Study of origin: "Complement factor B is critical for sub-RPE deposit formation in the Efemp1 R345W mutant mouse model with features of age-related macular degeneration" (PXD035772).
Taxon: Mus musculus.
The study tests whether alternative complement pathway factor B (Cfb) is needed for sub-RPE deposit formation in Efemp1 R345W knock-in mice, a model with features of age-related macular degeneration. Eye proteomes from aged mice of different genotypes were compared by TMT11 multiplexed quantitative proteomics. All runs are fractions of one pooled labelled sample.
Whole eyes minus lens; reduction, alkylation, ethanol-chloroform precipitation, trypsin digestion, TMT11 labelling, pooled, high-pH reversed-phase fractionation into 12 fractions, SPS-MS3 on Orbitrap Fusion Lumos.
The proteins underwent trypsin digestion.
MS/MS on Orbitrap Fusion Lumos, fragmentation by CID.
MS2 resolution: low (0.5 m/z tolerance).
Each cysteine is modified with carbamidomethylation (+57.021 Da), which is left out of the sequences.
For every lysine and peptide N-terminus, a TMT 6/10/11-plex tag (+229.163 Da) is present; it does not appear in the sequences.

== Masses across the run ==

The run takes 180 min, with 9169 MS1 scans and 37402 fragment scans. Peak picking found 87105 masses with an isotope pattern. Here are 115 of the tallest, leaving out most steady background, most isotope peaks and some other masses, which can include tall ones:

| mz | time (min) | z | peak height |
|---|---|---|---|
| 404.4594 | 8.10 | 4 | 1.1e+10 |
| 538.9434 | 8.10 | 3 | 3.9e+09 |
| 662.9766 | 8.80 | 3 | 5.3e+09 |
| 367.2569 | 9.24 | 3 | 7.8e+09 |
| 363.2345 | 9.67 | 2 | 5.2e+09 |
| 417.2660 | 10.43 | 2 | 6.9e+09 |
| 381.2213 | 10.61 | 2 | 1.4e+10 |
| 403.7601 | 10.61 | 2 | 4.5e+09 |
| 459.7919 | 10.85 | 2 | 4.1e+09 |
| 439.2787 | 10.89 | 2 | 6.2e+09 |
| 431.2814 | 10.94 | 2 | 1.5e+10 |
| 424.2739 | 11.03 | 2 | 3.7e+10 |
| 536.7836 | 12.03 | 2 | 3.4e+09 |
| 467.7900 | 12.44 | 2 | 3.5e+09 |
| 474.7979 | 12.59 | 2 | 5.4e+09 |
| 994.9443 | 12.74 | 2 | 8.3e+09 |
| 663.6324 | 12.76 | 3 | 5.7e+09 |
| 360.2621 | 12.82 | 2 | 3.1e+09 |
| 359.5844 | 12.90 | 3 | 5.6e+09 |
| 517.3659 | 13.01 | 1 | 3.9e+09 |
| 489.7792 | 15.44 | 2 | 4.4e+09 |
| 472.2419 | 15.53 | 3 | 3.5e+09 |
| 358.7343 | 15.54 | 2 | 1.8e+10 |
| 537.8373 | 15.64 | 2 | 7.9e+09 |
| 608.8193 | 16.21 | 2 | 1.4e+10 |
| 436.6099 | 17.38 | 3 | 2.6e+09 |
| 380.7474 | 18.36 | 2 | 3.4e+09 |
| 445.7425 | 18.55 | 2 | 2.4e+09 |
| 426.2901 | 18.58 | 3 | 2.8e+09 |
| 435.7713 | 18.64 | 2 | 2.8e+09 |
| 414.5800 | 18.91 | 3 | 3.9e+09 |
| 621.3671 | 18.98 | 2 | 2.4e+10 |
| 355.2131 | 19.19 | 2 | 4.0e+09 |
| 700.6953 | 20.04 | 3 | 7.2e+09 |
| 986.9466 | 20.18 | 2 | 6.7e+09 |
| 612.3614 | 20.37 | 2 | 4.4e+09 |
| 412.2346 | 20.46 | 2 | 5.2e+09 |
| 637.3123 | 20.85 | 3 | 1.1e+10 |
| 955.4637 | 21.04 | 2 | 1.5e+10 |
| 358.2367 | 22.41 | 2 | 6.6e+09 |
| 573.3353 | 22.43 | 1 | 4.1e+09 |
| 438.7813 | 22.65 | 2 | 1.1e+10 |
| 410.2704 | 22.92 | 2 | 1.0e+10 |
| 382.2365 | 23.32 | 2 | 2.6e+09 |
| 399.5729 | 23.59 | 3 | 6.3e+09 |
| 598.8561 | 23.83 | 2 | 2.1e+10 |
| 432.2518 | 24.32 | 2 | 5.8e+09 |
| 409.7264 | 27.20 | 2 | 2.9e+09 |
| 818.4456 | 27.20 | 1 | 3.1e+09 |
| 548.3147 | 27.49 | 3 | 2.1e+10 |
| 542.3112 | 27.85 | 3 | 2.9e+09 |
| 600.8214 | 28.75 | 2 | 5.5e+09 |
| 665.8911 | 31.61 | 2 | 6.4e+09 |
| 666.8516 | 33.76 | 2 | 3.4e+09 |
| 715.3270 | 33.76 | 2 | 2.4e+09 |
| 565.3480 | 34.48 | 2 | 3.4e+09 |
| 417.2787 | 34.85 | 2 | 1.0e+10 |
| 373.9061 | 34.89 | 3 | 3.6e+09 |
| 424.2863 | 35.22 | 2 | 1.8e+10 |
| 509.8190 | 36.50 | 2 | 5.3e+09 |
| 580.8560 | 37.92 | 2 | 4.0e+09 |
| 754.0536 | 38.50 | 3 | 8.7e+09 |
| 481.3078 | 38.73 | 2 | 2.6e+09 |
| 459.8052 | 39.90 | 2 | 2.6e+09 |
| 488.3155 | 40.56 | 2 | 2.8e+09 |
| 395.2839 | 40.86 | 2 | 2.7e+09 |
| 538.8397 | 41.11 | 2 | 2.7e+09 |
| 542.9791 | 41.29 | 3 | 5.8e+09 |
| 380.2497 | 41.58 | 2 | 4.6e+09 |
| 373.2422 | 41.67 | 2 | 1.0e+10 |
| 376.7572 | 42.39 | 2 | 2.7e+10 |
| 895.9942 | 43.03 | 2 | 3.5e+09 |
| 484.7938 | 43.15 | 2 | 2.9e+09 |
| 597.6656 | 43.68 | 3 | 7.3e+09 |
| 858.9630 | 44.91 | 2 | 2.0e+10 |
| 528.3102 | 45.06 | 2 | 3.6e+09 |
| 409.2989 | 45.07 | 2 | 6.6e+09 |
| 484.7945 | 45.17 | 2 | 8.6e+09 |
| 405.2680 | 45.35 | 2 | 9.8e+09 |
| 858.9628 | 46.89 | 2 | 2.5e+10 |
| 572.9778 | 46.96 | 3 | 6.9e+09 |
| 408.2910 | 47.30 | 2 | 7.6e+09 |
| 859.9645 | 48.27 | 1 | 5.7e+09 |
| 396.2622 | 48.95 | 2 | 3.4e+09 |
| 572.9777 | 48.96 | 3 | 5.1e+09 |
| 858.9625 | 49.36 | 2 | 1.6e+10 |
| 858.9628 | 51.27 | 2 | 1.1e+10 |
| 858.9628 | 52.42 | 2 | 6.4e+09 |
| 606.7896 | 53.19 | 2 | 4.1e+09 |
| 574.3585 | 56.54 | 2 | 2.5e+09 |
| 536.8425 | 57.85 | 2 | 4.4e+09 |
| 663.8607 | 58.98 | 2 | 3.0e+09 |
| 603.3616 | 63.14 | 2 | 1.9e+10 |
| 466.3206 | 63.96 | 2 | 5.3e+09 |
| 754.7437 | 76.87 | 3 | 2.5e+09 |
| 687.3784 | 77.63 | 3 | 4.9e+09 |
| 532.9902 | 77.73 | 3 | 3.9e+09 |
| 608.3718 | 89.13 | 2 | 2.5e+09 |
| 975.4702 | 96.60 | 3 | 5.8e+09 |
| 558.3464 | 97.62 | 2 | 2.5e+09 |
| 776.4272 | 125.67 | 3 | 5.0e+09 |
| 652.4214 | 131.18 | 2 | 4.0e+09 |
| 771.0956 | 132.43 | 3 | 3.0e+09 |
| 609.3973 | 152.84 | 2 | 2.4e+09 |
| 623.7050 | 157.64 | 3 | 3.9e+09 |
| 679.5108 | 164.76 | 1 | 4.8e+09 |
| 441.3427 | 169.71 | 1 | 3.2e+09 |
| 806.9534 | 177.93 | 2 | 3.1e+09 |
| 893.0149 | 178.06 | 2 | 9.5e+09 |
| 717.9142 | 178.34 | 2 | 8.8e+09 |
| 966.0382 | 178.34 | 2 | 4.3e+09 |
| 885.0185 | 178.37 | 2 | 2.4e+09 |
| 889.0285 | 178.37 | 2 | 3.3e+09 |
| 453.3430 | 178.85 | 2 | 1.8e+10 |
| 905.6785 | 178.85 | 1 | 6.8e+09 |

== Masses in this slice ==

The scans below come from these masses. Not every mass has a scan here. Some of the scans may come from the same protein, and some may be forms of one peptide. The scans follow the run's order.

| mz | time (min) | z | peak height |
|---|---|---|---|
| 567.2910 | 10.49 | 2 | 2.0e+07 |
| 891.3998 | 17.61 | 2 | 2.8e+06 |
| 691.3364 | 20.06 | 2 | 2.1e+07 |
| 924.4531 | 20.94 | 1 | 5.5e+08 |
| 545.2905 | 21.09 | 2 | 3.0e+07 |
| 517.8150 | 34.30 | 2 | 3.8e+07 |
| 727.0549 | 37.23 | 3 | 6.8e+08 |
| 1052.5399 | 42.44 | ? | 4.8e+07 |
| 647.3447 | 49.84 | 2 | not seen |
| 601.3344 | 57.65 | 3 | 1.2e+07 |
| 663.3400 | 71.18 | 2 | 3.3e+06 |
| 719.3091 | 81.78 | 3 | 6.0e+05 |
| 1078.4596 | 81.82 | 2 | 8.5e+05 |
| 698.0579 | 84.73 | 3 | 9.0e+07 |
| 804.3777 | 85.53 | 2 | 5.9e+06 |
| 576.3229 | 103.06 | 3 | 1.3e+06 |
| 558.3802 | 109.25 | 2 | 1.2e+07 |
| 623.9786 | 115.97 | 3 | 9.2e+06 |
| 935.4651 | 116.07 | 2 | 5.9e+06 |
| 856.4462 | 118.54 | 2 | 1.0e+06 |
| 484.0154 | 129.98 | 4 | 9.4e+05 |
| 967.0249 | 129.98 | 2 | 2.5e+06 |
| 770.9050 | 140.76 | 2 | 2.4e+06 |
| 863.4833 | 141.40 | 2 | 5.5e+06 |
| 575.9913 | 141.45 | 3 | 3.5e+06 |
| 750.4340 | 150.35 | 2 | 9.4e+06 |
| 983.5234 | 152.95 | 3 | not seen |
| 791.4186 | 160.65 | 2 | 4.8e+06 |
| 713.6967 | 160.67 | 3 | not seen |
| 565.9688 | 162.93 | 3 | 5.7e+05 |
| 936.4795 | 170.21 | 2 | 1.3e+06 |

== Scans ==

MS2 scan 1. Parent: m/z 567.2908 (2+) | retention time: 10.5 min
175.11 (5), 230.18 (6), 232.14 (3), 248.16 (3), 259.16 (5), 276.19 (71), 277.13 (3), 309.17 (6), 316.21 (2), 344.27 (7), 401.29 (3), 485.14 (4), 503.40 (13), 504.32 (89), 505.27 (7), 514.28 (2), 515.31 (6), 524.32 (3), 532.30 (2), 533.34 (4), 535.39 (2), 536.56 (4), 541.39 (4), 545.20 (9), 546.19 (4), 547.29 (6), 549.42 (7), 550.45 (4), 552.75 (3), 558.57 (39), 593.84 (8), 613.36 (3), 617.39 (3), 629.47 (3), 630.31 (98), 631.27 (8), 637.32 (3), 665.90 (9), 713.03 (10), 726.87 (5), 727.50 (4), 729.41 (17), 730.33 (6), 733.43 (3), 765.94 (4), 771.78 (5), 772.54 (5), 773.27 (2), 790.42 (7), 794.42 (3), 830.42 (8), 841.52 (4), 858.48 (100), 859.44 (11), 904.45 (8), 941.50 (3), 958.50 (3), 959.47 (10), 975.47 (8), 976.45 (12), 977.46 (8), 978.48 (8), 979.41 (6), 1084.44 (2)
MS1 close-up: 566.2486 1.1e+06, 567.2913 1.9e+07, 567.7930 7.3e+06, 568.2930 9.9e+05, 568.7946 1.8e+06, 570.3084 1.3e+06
Top candidate: NGGGDVETR - 0.99
Source protein: Interferon-induced 35 kDa protein homolog (Ifi35, Q9D8C4)
Assigned peaks:
y1	175.11
y2-NH3	259.16
y2	276.19
a1	316.21
b1	344.27
b2	401.29
y4	504.32
y4 isotope	505.27
b4	515.31
precursor-H2O++	558.57
b5-NH3	613.36
b5	630.31
b5 isotope	631.27
b6	729.41
b6 isotope	730.33
y7	733.43
y8	790.42
a7	830.42
b7-NH3	841.52
b7	858.48
b7 isotope	859.44
b8-H2O	941.50
b8	959.47

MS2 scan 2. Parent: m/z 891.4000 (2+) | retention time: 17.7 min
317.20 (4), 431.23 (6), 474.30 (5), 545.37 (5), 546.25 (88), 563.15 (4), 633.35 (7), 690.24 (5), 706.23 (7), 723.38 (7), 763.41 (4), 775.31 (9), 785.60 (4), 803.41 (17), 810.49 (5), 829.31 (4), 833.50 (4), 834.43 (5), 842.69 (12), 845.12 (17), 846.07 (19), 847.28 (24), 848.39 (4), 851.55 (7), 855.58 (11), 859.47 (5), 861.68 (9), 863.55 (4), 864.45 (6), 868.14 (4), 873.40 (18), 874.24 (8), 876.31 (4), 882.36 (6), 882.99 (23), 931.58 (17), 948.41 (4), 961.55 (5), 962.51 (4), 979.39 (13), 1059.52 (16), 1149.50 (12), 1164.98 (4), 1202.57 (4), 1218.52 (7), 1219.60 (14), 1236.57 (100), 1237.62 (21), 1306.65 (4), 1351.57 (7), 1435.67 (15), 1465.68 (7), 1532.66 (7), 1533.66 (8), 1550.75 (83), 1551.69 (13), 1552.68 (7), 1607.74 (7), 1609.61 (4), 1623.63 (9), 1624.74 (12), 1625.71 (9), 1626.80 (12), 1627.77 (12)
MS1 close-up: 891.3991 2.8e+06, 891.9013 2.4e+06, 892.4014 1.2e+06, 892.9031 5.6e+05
Top candidate: SNDSGIQQCSEDGR - 0.99
Source protein: Arf-GAP with coiled-coil, ANK repeat and PH domain-containing protein 2 (Acap2, Q6ZQK5)
Assigned peaks:
b1	317.20
b2	431.23
y5-H2O	545.37
b3	546.25
y5	563.15
b4	633.35
b5	690.24
y6-NH3	706.23
y6	723.38
a6	775.31
b6	803.41
y7-NH3	834.43
b7	931.58
y8	979.39
b8	1059.52
y10	1149.50
b9-NH3	1202.57
y11-H2O	1218.52
b9	1219.60
y11	1236.57
y11 isotope	1237.62
b10	1306.65
y12	1351.57
b11	1435.67
y13	1465.68
b12-H2O	1532.66
b12-NH3	1533.66
b12	1550.75
b12 isotope	1551.69
b13	1607.74

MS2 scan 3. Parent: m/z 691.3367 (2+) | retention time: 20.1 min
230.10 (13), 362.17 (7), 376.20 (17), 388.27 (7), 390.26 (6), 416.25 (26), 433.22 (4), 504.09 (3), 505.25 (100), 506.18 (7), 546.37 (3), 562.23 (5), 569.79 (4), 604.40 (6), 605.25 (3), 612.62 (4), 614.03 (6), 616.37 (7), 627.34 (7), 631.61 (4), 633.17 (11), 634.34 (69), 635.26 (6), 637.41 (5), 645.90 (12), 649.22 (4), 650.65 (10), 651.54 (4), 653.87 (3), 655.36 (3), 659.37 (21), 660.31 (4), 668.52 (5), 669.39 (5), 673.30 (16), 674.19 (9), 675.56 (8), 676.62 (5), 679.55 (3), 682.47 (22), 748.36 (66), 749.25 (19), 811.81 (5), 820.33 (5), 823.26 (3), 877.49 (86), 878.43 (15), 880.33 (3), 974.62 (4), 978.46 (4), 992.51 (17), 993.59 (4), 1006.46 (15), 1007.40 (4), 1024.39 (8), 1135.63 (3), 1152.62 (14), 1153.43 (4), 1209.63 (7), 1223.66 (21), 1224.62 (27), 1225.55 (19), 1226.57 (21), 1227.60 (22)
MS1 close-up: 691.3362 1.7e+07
Top candidate: CDGADEEK - 0.99
Source protein: Protein LLP homolog (Llph, Q9D945)
Assigned peaks:
a1	362.17
y1	376.20
b1	390.26
b2 or y2	505.25
b3	562.23
y3-H2O	616.37
b4	633.17
y3	634.34
y3 isotope	635.26
precursor-H2O++	682.47
b5	748.36
b5 isotope	749.25
y6	877.49
y6 isotope	878.43
a7	978.46
y7	992.51
y7 isotope	993.59
b7	1006.46
b7 isotope	1007.40

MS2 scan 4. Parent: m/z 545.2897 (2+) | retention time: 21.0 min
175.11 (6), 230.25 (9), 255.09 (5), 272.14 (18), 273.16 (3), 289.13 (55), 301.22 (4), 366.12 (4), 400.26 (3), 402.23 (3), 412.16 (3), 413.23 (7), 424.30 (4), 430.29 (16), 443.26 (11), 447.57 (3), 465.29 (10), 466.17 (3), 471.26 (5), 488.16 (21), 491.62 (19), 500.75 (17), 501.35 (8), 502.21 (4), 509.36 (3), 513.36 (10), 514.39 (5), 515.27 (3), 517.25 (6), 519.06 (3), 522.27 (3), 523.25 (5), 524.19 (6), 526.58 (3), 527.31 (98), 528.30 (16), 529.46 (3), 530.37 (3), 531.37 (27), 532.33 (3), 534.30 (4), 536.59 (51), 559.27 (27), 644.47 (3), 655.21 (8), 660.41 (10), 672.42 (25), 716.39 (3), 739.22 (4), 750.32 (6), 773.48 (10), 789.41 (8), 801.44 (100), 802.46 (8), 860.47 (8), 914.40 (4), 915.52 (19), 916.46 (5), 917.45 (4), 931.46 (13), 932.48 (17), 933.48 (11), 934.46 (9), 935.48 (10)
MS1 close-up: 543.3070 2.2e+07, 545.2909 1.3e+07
Top candidate: AEEIENR - 0.98
Source protein: Liprin-alpha-2 (Ppfia2, Q8BSS9)
Assigned peaks:
y1	175.11
y2-NH3	272.14
y2	289.13
b1	301.22
y3-H2O	400.26
a2	402.23
b2	430.29
y4-H2O	513.36
y4 or a3	531.37
precursor-H2O++	536.59
b3	559.27
a4	644.47
y5	660.41
b4	672.42
a5	773.48
y6	789.41
b5	801.44
b5 isotope	802.46
b6	915.52
b6 isotope	916.46

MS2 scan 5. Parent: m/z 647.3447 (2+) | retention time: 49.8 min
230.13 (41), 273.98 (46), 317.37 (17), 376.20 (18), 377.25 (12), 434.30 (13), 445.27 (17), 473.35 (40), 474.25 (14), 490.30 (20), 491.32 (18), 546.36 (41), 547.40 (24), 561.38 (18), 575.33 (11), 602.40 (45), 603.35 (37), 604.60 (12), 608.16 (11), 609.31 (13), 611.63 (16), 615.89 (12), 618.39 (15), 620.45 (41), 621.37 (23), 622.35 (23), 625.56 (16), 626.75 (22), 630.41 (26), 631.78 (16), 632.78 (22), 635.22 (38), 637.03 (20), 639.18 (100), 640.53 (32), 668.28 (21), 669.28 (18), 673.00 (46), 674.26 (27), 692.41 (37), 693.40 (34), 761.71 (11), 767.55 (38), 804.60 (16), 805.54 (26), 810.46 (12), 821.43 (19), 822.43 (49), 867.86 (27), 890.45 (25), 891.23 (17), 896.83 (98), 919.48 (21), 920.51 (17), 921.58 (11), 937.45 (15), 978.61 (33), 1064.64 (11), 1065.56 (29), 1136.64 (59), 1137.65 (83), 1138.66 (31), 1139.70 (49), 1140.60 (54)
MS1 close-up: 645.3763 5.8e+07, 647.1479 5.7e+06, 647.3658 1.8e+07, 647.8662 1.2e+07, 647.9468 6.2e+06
Top candidate: unknown

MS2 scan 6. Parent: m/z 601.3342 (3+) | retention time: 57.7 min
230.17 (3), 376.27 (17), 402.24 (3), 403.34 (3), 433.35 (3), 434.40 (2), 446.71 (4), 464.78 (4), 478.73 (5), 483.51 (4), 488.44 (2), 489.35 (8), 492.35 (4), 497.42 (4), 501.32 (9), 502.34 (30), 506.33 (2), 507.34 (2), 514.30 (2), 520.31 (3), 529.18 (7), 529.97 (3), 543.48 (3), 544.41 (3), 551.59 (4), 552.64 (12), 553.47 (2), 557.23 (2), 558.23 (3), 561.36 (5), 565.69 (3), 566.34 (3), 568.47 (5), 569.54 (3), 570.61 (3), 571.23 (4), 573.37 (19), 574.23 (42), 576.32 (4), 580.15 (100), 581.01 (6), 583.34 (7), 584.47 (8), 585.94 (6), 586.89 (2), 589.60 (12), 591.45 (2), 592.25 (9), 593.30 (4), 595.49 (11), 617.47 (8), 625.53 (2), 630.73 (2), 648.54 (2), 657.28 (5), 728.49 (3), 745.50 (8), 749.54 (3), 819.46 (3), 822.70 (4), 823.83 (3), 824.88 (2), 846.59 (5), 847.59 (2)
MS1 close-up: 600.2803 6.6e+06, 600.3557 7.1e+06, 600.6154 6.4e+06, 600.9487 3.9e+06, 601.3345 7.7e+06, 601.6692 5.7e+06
Top candidate: ALEM[Oxidation]EHTQQLK - 0.99
Source protein: Dysbindin (Dtnbp1, Q91WZ8)
Assigned peaks:
y1	376.27
b6++	478.73
y2	489.35
y6++	492.35
y10+++	501.32
b8-H2O++	584.47
precursor-H2O+++	595.49
y3	617.47
y4-NH3	728.49
y4	745.50
b5	819.46
y5	846.59
y5 isotope	847.59

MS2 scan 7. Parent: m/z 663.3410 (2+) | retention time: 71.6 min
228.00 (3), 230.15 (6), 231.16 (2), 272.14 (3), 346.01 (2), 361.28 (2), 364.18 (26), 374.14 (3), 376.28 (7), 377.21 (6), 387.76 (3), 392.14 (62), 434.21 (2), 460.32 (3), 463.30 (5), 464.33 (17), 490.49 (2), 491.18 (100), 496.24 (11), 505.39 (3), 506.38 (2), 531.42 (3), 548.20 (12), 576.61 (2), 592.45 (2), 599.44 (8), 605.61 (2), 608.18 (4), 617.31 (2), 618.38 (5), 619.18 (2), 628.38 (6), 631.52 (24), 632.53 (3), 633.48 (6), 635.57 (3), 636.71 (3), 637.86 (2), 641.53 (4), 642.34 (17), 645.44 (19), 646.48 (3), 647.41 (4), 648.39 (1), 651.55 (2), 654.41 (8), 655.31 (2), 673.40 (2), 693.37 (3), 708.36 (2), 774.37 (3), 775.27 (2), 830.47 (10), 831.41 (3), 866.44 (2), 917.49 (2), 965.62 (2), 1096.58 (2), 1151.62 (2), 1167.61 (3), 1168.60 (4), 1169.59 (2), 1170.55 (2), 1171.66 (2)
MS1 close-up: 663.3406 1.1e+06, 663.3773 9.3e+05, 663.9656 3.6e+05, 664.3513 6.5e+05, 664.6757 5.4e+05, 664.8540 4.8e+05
Top candidate: MVASPDSYAR - 0.98
Source protein: Alpha-sarcoglycan (Sgca, P82350)
Assigned peaks:
b1	361.28
y3-NH3	392.14
b2	460.32
y4	496.24
b3	531.42
b4	618.38
b4 isotope	619.18
precursor-H2O++	654.41
b6	830.47
b6 isotope	831.41
y8	866.44
b7	917.49
y9	965.62
b9	1151.62

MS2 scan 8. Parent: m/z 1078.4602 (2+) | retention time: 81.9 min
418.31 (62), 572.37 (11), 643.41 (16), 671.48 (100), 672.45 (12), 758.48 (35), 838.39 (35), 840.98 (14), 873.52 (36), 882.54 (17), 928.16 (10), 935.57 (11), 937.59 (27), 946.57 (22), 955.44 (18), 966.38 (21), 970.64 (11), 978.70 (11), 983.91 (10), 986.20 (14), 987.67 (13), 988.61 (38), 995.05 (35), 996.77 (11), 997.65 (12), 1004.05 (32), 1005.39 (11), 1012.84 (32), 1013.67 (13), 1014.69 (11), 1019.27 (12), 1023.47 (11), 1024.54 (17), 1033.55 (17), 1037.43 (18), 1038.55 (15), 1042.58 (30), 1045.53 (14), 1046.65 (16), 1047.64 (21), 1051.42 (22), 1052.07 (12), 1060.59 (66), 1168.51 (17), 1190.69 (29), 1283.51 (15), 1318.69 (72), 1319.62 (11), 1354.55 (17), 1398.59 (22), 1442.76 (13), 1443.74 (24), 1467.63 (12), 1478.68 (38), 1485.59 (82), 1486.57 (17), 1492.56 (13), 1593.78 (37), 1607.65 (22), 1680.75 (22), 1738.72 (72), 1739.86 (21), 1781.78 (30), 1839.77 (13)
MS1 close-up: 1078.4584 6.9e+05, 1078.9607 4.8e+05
Top candidate: STPGVSDDSDQCDSTQDI - 0.99
Source protein: Dysbindin (Dtnbp1, Q91WZ8)
Assigned peaks:
b2	418.31
b4	572.37
a5	643.41
b5	671.48
b5 isotope	672.45
b6	758.48
y7	838.39
b7	873.52
y8	966.38
b8-H2O	970.64
b8	988.61
y10	1168.51
b10	1190.69
y11	1283.51
b11	1318.69
b11 isotope	1319.62
y12	1398.59
y13-H2O	1467.63
b12	1478.68
y13	1485.59
y13 isotope	1486.57
b13	1593.78
b14	1680.75
y16	1738.72
y16 isotope	1739.86
b15	1781.78
y17	1839.77

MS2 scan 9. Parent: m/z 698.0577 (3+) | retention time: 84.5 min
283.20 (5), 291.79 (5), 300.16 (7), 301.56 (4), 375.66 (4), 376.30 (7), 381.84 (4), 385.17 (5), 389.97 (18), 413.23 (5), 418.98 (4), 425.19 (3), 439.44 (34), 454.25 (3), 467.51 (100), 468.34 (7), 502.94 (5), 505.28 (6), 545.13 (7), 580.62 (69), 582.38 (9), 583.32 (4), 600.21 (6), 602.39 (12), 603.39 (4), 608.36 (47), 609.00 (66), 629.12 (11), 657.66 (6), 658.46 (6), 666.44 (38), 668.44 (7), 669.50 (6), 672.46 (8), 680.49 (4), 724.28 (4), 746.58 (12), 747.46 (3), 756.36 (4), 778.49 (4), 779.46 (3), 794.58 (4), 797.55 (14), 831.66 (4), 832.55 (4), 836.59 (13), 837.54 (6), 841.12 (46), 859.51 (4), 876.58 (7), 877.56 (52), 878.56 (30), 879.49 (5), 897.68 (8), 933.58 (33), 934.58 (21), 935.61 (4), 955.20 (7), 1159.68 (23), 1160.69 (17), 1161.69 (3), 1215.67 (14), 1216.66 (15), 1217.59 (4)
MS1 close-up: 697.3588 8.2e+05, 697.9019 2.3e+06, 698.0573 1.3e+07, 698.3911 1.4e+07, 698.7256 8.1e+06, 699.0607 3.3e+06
Top candidate: SHQPVVPNAPPAYEK - 0.99
Source protein: Melan-A (Mlana, Q2TA50)
Assigned peaks:
b3++	291.79
y1	376.30
b5++	389.97
b6++	439.44
b2	454.25
y6++	467.51
y7++	502.94
y2	505.28
b9++	580.62
b3	582.38
b3 isotope	583.32
y9++	608.36
b10++	629.12
y3	668.44
b5	778.49
b13++	794.58
y5	836.59
y5 isotope	837.54
b6	877.56
b6 isotope	878.56
y6	933.58
y6 isotope	934.58
b9	1159.68
b9 isotope	1160.69
y9	1215.67

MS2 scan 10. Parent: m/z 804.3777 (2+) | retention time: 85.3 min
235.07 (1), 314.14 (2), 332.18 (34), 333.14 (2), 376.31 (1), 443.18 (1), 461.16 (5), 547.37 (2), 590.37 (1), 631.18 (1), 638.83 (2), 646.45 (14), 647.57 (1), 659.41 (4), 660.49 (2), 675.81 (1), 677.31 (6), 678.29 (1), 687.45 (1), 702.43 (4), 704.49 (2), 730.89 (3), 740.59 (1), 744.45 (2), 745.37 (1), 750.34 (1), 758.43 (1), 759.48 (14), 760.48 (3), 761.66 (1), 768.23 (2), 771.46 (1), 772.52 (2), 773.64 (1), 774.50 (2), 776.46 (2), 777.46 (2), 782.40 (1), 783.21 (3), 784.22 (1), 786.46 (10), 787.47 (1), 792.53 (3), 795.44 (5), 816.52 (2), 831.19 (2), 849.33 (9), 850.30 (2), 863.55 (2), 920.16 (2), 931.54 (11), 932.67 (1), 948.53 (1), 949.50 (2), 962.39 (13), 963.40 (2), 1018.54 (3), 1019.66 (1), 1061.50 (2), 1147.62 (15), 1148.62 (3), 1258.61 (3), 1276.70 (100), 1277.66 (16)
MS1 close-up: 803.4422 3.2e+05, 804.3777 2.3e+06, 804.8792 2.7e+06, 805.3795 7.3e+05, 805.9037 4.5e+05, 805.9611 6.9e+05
Top candidate: ESTVLGDSEEPSE - 0.99
Source protein: Rab proteins geranylgeranyltransferase component A 1 (Chm, Q9QXG2)
Assigned peaks:
y3	332.18
y4	461.16
b3	547.37
b4	646.45
b4 isotope	647.57
y6-H2O	659.41
y6-H2O isotope	660.49
y6	677.31
y6 isotope	678.29
b5	759.48
b5 isotope	760.48
y7	792.53
precursor-H2O++	795.44
b6	816.52
y8	849.33
y8 isotope	850.30
b7	931.54
b7 isotope	932.67
y9	962.39
y9 isotope	963.40
b8	1018.54
b8 isotope	1019.66
b9	1147.62
b9 isotope	1148.62
b10-H2O	1258.61
b10	1276.70
b10 isotope	1277.66

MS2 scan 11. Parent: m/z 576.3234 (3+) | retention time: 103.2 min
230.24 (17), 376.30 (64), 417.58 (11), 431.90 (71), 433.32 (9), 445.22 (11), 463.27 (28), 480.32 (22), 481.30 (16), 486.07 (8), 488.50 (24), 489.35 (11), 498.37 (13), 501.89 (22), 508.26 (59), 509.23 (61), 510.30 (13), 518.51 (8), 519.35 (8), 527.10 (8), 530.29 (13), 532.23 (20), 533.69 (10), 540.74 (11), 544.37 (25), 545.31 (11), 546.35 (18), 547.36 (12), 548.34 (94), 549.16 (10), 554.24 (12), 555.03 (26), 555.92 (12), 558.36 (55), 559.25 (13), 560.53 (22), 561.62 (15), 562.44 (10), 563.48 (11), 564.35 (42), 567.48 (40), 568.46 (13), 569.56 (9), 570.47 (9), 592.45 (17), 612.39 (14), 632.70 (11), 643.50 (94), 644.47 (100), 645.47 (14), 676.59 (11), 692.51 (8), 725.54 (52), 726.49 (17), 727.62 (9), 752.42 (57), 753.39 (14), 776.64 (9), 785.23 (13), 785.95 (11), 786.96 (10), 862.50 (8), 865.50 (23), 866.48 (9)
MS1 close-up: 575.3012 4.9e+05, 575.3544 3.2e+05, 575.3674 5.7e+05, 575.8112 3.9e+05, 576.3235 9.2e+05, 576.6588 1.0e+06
Top candidate: DAPVLHICESK - 0.99
Source protein: Supervillin (Svil, Q8K4L3)
Assigned peaks:
y1	376.30
b6++	431.90
y5++	433.32
y2	463.27
b7++	488.50
y6++	501.89
y7++	558.36
precursor-H2O+++	570.47
y3	592.45
b4	612.39
b10++	676.59
b5	725.54
b5 isotope	726.49
y4	752.42
y4 isotope	753.39
b6	862.50
y5	865.50
y5 isotope	866.48

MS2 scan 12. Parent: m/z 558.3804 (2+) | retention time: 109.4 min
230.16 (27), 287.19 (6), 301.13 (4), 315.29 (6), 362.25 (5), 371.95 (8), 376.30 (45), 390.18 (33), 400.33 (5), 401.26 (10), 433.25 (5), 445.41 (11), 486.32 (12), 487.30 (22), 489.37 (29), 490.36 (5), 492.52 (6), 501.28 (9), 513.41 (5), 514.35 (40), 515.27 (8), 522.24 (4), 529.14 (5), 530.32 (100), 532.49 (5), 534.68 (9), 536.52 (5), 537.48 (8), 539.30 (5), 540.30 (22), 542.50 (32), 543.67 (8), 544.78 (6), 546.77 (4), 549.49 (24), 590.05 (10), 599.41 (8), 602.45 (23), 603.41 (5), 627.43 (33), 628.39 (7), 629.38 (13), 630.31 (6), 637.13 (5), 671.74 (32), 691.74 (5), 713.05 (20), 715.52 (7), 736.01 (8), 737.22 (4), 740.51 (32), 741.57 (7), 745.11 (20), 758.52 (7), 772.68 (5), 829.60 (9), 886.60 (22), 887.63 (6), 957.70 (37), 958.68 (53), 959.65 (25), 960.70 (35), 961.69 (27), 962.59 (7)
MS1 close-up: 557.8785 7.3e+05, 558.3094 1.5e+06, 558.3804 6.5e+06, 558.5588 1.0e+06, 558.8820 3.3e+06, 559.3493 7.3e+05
Top candidate: GGGLIIK - 0.99
Source protein: BBSome complex member BBS1 (Bbs1, Q3V3N7)
Assigned peaks:
b1	287.19
y1	376.30
b3	401.26
a4	486.32
y2	489.37
y2 isotope	490.36
b4	514.35
b4 isotope	515.27
precursor-H2O++	549.49
a5	599.41
y3	602.45
y3 isotope	603.41
b5	627.43
b5 isotope	628.39
y4	715.52
b6	740.51
b6 isotope	741.57
y5	772.68
y6	829.60

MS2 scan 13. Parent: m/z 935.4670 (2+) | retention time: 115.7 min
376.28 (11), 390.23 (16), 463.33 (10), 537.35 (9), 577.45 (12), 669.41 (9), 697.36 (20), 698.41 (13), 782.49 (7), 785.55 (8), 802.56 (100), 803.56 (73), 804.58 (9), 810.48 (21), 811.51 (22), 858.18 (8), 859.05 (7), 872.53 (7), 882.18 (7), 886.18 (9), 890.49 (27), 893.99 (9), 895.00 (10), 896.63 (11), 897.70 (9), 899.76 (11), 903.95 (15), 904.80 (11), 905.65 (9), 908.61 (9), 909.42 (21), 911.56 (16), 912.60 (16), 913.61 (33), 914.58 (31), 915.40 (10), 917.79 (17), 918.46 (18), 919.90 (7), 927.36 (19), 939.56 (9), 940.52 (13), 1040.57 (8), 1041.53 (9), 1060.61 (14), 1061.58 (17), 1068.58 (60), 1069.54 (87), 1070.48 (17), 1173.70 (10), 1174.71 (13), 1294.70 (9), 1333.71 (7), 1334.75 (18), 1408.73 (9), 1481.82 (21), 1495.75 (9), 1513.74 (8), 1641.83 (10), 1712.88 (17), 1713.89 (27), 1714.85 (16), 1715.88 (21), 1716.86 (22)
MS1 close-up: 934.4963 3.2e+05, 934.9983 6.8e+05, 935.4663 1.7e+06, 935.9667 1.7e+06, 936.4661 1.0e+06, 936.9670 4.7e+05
Top candidate: CFCLEEPQNSK - 0.99
Source protein: Collagen alpha-1(XVI) chain (Col16a1, Q8BLX7)
Assigned peaks:
y1	376.28
b1	390.23
y2	463.33
b2	537.35
y3	577.45
a3	669.41
b3	697.36
a4	782.49
y5-NH3	785.55
y5	802.56
b4	810.48
y6-H2O	913.61
b5	939.56
a6	1040.57
y7	1060.61
b6	1068.58
y8	1173.70
y9	1333.71

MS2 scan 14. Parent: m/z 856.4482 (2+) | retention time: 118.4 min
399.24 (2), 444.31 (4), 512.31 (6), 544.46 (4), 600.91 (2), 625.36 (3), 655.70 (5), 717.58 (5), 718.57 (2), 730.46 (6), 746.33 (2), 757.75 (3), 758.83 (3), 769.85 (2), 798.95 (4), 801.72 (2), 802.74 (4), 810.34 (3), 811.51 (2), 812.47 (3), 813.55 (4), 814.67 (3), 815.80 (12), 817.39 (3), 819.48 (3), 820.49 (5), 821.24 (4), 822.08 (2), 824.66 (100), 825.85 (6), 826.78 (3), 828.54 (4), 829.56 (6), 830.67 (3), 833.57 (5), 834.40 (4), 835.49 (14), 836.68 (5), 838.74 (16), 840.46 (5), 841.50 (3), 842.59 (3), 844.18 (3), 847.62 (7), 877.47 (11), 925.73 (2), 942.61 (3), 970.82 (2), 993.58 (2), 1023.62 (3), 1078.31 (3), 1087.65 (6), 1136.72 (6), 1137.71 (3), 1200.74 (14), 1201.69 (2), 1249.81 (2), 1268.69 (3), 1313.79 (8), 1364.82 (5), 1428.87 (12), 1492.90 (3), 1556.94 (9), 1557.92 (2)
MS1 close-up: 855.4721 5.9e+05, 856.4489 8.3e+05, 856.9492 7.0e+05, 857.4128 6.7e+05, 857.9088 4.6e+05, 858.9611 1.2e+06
Top candidate: VDSAQM[Oxidation]PLILDQH - 0.99
Source protein: Alpha-sarcoglycan (Sgca, P82350)
Assigned peaks:
y3	399.24
b2	444.31
y4	512.31
y5	625.36
b5	730.46
y7	835.49
y7 isotope	836.68
precursor-H2O++	847.62
b6	877.47
b8	1087.65
b9	1200.74
b9 isotope	1201.69
y11	1268.69
b10	1313.79
b11	1428.87
b12	1556.94
b12 isotope	1557.92

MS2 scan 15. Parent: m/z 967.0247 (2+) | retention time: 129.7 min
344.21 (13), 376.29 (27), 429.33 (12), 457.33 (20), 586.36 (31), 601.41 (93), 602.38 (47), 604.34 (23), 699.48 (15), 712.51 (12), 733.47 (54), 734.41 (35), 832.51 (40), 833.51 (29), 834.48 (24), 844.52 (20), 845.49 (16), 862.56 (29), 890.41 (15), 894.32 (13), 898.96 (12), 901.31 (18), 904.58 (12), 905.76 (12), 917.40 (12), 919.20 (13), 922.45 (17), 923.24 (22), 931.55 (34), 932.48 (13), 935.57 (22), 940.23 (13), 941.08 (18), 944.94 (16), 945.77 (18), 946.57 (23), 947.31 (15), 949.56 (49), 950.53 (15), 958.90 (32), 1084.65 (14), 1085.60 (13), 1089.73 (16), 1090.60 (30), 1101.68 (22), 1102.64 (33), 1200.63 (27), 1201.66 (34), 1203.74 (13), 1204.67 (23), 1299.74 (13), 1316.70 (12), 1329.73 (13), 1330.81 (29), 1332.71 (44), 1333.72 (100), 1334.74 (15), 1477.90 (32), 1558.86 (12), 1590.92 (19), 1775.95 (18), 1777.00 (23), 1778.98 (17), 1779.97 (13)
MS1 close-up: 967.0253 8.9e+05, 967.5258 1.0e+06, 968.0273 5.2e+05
Top candidate: NLFEVQENEPQK - 0.99
Source protein: Voltage-dependent calcium channel subunit alpha-2/delta-2 (Cacna2d2, Q6PHS9)
Assigned peaks:
b1	344.21
y1	376.29
a2	429.33
b2	457.33
b3-H2O	586.36
y3	601.41
y3 isotope	602.38
b3	604.34
y4-H2O	712.51
b4	733.47
b5	832.51
y5	844.52
precursor-NH3++	958.90
y7-NH3	1084.65
b7	1089.73
y7	1101.68
y8	1200.63
b8	1203.74
y9	1329.73
b9	1332.71

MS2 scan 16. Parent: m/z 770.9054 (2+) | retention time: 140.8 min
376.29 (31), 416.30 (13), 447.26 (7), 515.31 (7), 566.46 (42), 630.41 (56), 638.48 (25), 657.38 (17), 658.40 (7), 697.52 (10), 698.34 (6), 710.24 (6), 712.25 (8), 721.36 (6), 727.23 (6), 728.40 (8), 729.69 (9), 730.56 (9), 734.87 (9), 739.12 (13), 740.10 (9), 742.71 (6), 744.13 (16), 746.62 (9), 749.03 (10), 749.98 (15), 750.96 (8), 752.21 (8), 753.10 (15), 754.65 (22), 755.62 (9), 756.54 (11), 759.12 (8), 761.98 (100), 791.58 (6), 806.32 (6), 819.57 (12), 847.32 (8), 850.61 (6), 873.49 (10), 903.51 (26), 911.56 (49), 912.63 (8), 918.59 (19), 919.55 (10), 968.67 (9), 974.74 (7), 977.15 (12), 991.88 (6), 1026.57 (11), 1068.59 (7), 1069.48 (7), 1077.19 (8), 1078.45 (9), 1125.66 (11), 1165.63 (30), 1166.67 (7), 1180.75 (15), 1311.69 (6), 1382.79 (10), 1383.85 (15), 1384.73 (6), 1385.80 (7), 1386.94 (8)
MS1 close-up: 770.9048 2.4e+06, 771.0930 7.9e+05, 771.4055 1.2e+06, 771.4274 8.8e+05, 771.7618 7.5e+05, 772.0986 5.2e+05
Top candidate: WVDGTDFDK - 0.99
Source protein: Macrophage galactose N-acetyl-galactosamine specific lectin 2 (Mgl2, A9XX86)
Assigned peaks:
y1	376.29
b1	416.30
y6-H2O++	447.26
b2	515.31
b3	630.41
y3	638.48
precursor-H2O++	761.98
b6	903.51
y6	911.56
y6 isotope	912.63
y7	1026.57
y8	1125.66
b8	1165.63
b8 isotope	1166.67

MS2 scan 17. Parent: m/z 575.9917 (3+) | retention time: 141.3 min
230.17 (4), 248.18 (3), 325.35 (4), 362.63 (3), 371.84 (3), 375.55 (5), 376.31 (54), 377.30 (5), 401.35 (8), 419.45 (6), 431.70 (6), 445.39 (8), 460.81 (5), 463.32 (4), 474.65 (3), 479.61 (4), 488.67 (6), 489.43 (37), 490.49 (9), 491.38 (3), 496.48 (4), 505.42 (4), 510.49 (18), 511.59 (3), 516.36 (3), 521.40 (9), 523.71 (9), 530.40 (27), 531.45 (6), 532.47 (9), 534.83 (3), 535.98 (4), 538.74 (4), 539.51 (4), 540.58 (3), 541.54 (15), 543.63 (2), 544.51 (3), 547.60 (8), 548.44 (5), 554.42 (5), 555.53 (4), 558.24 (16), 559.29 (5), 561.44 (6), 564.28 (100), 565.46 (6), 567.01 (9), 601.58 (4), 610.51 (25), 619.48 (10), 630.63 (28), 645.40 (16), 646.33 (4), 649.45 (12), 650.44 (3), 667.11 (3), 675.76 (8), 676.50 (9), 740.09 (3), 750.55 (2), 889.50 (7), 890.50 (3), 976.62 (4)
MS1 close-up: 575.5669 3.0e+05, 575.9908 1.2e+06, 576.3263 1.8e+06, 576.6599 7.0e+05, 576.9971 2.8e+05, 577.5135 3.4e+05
Top candidate: VGSATPFSTCLK - 0.99
Source protein: Alpha-sarcoglycan (Sgca, P82350)
Assigned peaks:
b6++	371.84
y1	376.31
y1 isotope	377.30
b7++ or a3	445.39
y2	489.43
y2 isotope	490.49
b9-H2O++	530.40
y7-H2O++	532.47
y7++	541.54
b10-H2O++	610.51
b10++	619.48
b5	645.40
b5 isotope	646.33
y3	649.45
y3 isotope	650.44
y4	750.55
b7	889.50
b7 isotope	890.50
b8	976.62

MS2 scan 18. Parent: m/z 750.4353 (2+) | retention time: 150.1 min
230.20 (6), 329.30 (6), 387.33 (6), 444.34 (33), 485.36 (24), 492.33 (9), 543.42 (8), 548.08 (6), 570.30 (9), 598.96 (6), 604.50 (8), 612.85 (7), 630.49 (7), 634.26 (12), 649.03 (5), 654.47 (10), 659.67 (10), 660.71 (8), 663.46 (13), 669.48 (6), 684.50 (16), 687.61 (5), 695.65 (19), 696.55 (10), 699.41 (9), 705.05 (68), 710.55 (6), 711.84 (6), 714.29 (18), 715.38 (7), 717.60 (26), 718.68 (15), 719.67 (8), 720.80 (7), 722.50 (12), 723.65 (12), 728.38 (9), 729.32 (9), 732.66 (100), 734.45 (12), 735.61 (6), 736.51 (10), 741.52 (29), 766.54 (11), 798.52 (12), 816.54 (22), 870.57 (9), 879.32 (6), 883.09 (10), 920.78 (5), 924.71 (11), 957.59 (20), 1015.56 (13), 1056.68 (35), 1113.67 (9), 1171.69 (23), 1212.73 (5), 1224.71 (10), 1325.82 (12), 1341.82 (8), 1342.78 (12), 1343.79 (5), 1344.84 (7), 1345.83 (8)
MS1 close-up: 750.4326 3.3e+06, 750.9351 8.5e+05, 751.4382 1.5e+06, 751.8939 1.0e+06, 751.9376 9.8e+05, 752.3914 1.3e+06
Top candidate: VDVSSVPAEVLR - 0.99
Source protein: TBC1 domain family member 22A (Tbc1d22a, Q8R5A6)
Assigned peaks:
b1	329.30
y3	387.33
b2	444.34
b3	543.42
y5-NH3	570.30
b4	630.49
y6	684.50
b5-H2O	699.41
b5	717.60
b5 isotope	718.68
precursor-H2O++	741.52
y7-NH3	766.54
b6-H2O	798.52
b6	816.54
y8	870.57
y9	957.59
y10	1056.68
b9	1113.67
y11	1171.69
b10	1212.73
b11	1325.82

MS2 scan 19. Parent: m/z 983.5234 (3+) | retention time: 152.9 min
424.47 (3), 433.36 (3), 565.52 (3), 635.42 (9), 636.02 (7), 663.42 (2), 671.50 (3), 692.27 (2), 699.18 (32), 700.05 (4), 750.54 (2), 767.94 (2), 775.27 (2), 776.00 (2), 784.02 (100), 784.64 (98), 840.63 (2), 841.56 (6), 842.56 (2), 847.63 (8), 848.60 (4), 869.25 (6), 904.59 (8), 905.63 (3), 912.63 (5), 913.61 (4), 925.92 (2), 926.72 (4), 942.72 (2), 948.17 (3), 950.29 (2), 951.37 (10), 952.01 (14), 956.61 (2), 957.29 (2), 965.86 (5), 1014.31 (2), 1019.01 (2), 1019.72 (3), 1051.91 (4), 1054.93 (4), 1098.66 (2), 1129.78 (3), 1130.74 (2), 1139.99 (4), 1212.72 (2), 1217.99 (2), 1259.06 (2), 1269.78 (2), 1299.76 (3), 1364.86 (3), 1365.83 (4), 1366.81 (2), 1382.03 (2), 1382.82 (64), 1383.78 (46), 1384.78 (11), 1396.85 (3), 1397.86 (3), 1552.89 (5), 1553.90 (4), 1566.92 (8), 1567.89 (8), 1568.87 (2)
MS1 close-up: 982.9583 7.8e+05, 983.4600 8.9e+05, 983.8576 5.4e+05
Top candidate: GDIGVGIAGENGLP[Oxidation]GPP[Oxidation]GPQGPPGYGK - 0.70
Source protein: Collagen alpha-1(XVI) chain (Col16a1, Q8BLX7), if the peptide is right
Assigned peaks:
y6++	424.47
y2	433.36
y9++	565.52
y4-H2O or b12++	635.42
b5	671.50
y12++	699.18
y5	750.54
b15-H2O++	767.94
y14++	784.02
y15++	840.63
b7	841.56
b7 isotope	842.56
y6	847.63
y6 isotope	848.60
y16++	869.25
y7	904.59
y7 isotope	905.63
b8	912.63
b8 isotope	913.61
y19++	1019.01
b10	1098.66
y9	1129.78
b11	1212.72
b12	1269.78
y11	1299.76
b13-NH3	1365.83
b13-NH3 isotope	1366.81
b13	1382.82
b13 isotope	1383.78
y12	1396.85
y12 isotope	1397.86
b15	1552.89
b15 isotope	1553.90
y14	1566.92
y14 isotope	1567.89

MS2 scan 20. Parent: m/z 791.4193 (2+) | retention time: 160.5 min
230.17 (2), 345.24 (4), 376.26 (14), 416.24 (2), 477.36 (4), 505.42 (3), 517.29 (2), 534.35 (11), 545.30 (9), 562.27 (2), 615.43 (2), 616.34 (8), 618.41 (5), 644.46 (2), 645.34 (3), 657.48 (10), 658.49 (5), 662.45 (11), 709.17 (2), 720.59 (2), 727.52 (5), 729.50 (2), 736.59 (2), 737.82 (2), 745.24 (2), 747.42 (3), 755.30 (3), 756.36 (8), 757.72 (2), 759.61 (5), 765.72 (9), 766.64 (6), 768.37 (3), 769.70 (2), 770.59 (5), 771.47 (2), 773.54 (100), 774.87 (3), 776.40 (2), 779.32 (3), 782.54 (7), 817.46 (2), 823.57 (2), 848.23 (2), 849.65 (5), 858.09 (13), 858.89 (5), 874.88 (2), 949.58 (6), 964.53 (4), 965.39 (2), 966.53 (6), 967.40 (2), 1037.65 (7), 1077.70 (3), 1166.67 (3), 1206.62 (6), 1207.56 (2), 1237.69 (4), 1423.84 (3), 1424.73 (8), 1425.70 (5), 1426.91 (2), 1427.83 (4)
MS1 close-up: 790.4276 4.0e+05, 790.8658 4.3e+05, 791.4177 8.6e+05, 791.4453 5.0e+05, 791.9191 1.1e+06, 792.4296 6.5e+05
Top candidate: DAEAWFQEK - 0.99
Source protein: Keratin, type I cytoskeletal 27 (Krt27, Q9Z320) (or a close relative)
Assigned peaks:
b1	345.24
y1	376.26
b2	416.24
y2	505.42
a3	517.29
b3	545.30
y3-H2O	615.43
b4	616.34
precursor-H2O++	782.54
y5	966.53
y5 isotope	967.40
y6	1037.65
y7	1166.67
b8	1206.62
b8 isotope	1207.56
y8	1237.69

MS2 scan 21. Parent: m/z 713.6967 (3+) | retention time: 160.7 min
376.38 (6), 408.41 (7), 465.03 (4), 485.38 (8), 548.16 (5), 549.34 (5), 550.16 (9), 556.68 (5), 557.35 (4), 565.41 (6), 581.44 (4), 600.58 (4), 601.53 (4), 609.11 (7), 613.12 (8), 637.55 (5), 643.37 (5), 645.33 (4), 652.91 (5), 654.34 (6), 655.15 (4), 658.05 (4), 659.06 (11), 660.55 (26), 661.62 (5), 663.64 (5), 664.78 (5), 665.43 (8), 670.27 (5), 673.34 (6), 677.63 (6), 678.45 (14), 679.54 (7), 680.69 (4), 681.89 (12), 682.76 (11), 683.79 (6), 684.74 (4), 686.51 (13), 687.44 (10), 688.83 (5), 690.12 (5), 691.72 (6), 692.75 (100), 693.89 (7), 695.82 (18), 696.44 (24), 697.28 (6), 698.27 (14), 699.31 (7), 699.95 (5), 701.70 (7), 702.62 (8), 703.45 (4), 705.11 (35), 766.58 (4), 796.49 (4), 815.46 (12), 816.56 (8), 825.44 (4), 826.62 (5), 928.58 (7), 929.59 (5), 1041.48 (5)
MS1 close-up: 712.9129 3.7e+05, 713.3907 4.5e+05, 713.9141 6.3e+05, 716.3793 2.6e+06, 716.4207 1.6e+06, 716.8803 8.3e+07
Top candidate: TSM[Oxidation]PYTDAVIHEVQRF - 0.50
Source protein: Cytochrome P450 2F2 (Cyp2f2, P33267), if the peptide is right
Assigned peaks:
y4	549.34
y9++	550.16
b3	565.41
b15+++	659.06
y5-H2O	660.55
y5-H2O isotope	661.62
y5	678.45
y5 isotope	679.54
y6	815.46
y6 isotope	816.56
b5	825.44
y7	928.58
y7 isotope	929.59
b7	1041.48

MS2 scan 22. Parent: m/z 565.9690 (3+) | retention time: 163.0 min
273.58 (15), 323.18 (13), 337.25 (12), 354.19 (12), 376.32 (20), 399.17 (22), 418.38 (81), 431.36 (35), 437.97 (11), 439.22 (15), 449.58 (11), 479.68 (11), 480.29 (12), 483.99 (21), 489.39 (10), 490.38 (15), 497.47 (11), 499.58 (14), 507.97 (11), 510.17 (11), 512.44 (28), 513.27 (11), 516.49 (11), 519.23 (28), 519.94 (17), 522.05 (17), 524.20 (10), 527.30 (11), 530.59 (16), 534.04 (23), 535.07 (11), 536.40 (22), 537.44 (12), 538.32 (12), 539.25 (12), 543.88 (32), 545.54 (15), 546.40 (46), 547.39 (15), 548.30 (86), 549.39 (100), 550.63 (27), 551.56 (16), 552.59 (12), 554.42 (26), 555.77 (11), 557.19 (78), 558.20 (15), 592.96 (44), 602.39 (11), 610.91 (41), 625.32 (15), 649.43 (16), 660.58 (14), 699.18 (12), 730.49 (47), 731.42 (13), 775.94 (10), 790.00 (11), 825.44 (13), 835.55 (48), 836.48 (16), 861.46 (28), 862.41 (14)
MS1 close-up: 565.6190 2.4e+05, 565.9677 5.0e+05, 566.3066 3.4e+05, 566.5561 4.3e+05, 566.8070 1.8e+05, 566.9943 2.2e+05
Compared with scan 14, the neutral mass is about 16.00 Da lighter. Recurring here: that scan's b5, y3, y4, y5 and y7. Shifted by that mass: that scan's b6 to 861.46.
Top candidate: VDSAQMPLILDQH - 0.99
Source protein: Alpha-sarcoglycan (Sgca, P82350)
Assigned peaks:
y3	399.17
y7++	418.38
b6++	431.36
y8++	483.99
y4	512.44
y4 isotope	513.27
b8++	536.40
b9++	592.96
b4	602.39
y5	625.32
b10++	649.43
b5	730.49
b5 isotope	731.42
y7	835.55
y7 isotope	836.48
b6	861.46
b6 isotope	862.41

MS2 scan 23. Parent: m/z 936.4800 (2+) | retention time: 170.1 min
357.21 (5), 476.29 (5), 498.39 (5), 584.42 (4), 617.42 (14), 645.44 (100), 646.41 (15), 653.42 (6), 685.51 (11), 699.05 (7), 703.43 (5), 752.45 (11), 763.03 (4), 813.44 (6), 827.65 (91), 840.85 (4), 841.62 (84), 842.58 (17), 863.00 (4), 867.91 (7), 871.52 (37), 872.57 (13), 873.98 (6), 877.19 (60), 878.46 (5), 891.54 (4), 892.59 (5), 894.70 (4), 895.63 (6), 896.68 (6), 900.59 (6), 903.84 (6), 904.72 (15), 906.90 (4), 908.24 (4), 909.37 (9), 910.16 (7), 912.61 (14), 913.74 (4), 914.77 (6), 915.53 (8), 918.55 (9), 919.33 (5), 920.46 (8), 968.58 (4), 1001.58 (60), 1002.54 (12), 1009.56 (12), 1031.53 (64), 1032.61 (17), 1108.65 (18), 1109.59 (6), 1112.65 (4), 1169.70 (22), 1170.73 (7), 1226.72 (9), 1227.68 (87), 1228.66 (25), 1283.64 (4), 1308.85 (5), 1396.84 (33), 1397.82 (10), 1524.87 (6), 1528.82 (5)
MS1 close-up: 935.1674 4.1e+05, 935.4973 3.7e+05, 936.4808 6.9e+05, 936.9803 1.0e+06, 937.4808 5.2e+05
Top candidate: GGPGFPVCPAGGIQEVT - 0.99
Source protein: Keratin, type II cytoskeletal 4 (Krt4, P07744) (or a close relative)
Assigned peaks:
y4	476.29
b4	498.39
a5	617.42
b5	645.44
y6	646.41
y7-H2O	685.51
y7	703.43
b7	841.62
b7 isotope	842.58
y9	871.52
y9 isotope	872.57
b8	1001.58
b8 isotope	1002.54
y10	1031.53
y10 isotope	1032.61
y11-H2O	1112.65
b10	1169.70
b10 isotope	1170.73
b11	1226.72
y12	1227.68
y12 isotope	1228.66
b12	1283.64
b13	1396.84
b13 isotope	1397.82
b14	1524.87
y15	1528.82

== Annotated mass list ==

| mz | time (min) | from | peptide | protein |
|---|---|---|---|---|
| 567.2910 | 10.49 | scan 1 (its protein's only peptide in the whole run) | NGGGDVETR | Ifi35 (rests on one peptide) |
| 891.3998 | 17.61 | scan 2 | SNDSGIQQCSEDGR | Acap2 |
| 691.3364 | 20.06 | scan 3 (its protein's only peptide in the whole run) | CDGADEEK | Llph (rests on one peptide) |
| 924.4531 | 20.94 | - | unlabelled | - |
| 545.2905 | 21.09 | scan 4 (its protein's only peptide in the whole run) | AEEIENR | Ppfia2 (rests on one peptide) |
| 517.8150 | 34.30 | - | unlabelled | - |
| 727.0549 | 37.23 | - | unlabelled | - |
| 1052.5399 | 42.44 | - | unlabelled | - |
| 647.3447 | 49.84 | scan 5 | unlabelled | - |
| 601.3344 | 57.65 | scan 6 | ALEM[Oxidation]EHTQQLK | Dtnbp1 |
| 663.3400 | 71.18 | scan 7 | MVASPDSYAR | Sgca |
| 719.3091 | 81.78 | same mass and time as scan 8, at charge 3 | STPGVSDDSDQCDSTQDI | Dtnbp1 |
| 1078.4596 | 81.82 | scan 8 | STPGVSDDSDQCDSTQDI | Dtnbp1 |
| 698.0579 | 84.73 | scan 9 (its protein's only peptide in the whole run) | SHQPVVPNAPPAYEK | Mlana (rests on one peptide) |
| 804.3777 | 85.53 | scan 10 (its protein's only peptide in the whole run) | ESTVLGDSEEPSE | Chm (rests on one peptide) |
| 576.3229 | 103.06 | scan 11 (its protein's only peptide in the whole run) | DAPVLHICESK | Svil (rests on one peptide) |
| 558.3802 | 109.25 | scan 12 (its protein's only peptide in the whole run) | GGGLIIK | Bbs1 (rests on one peptide) |
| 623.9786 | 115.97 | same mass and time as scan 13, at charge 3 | CFCLEEPQNSK | Col16a1 |
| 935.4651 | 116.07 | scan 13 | CFCLEEPQNSK | Col16a1 |
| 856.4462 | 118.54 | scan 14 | VDSAQM[Oxidation]PLILDQH | Sgca |
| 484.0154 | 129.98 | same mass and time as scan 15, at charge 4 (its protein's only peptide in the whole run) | NLFEVQENEPQK | Cacna2d2 (rests on one peptide) |
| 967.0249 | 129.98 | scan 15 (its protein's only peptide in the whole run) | NLFEVQENEPQK | Cacna2d2 (rests on one peptide) |
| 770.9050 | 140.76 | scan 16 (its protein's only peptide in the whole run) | WVDGTDFDK | Mgl2 (rests on one peptide) |
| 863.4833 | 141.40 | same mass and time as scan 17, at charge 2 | VGSATPFSTCLK | Sgca |
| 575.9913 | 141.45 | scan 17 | VGSATPFSTCLK | Sgca |
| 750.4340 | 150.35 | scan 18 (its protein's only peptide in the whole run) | VDVSSVPAEVLR | Tbc1d22a (rests on one peptide) |
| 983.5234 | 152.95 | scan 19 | GDIGVGIAGENGLP[Oxidation]GPP[Oxidation]GPQGPPGYGK (uncertain) | Col16a1, if the peptide is right |
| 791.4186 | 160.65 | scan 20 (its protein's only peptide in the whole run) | DAEAWFQEK | Krt27 (or a close relative) (rests on one peptide) |
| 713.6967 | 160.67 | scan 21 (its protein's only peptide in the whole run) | TSM[Oxidation]PYTDAVIHEVQRF (only a guess) | Cyp2f2, if the peptide is right (rests on one peptide) |
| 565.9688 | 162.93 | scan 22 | VDSAQMPLILDQH | Sgca |
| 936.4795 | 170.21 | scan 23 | GGPGFPVCPAGGIQEVT | Krt4 (or a close relative) |

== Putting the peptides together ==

- Scans 6 and 8: 2 peptides of Dysbindin (Dtnbp1, Q91WZ8). These scans cover residues 181-191 and 335-352 of its 352 residues.
- Scans 7, 14, 17 and 22: 3 peptides of Alpha-sarcoglycan (Sgca, P82350). These scans cover residues 200-221 and 375-387 of its 387 residues.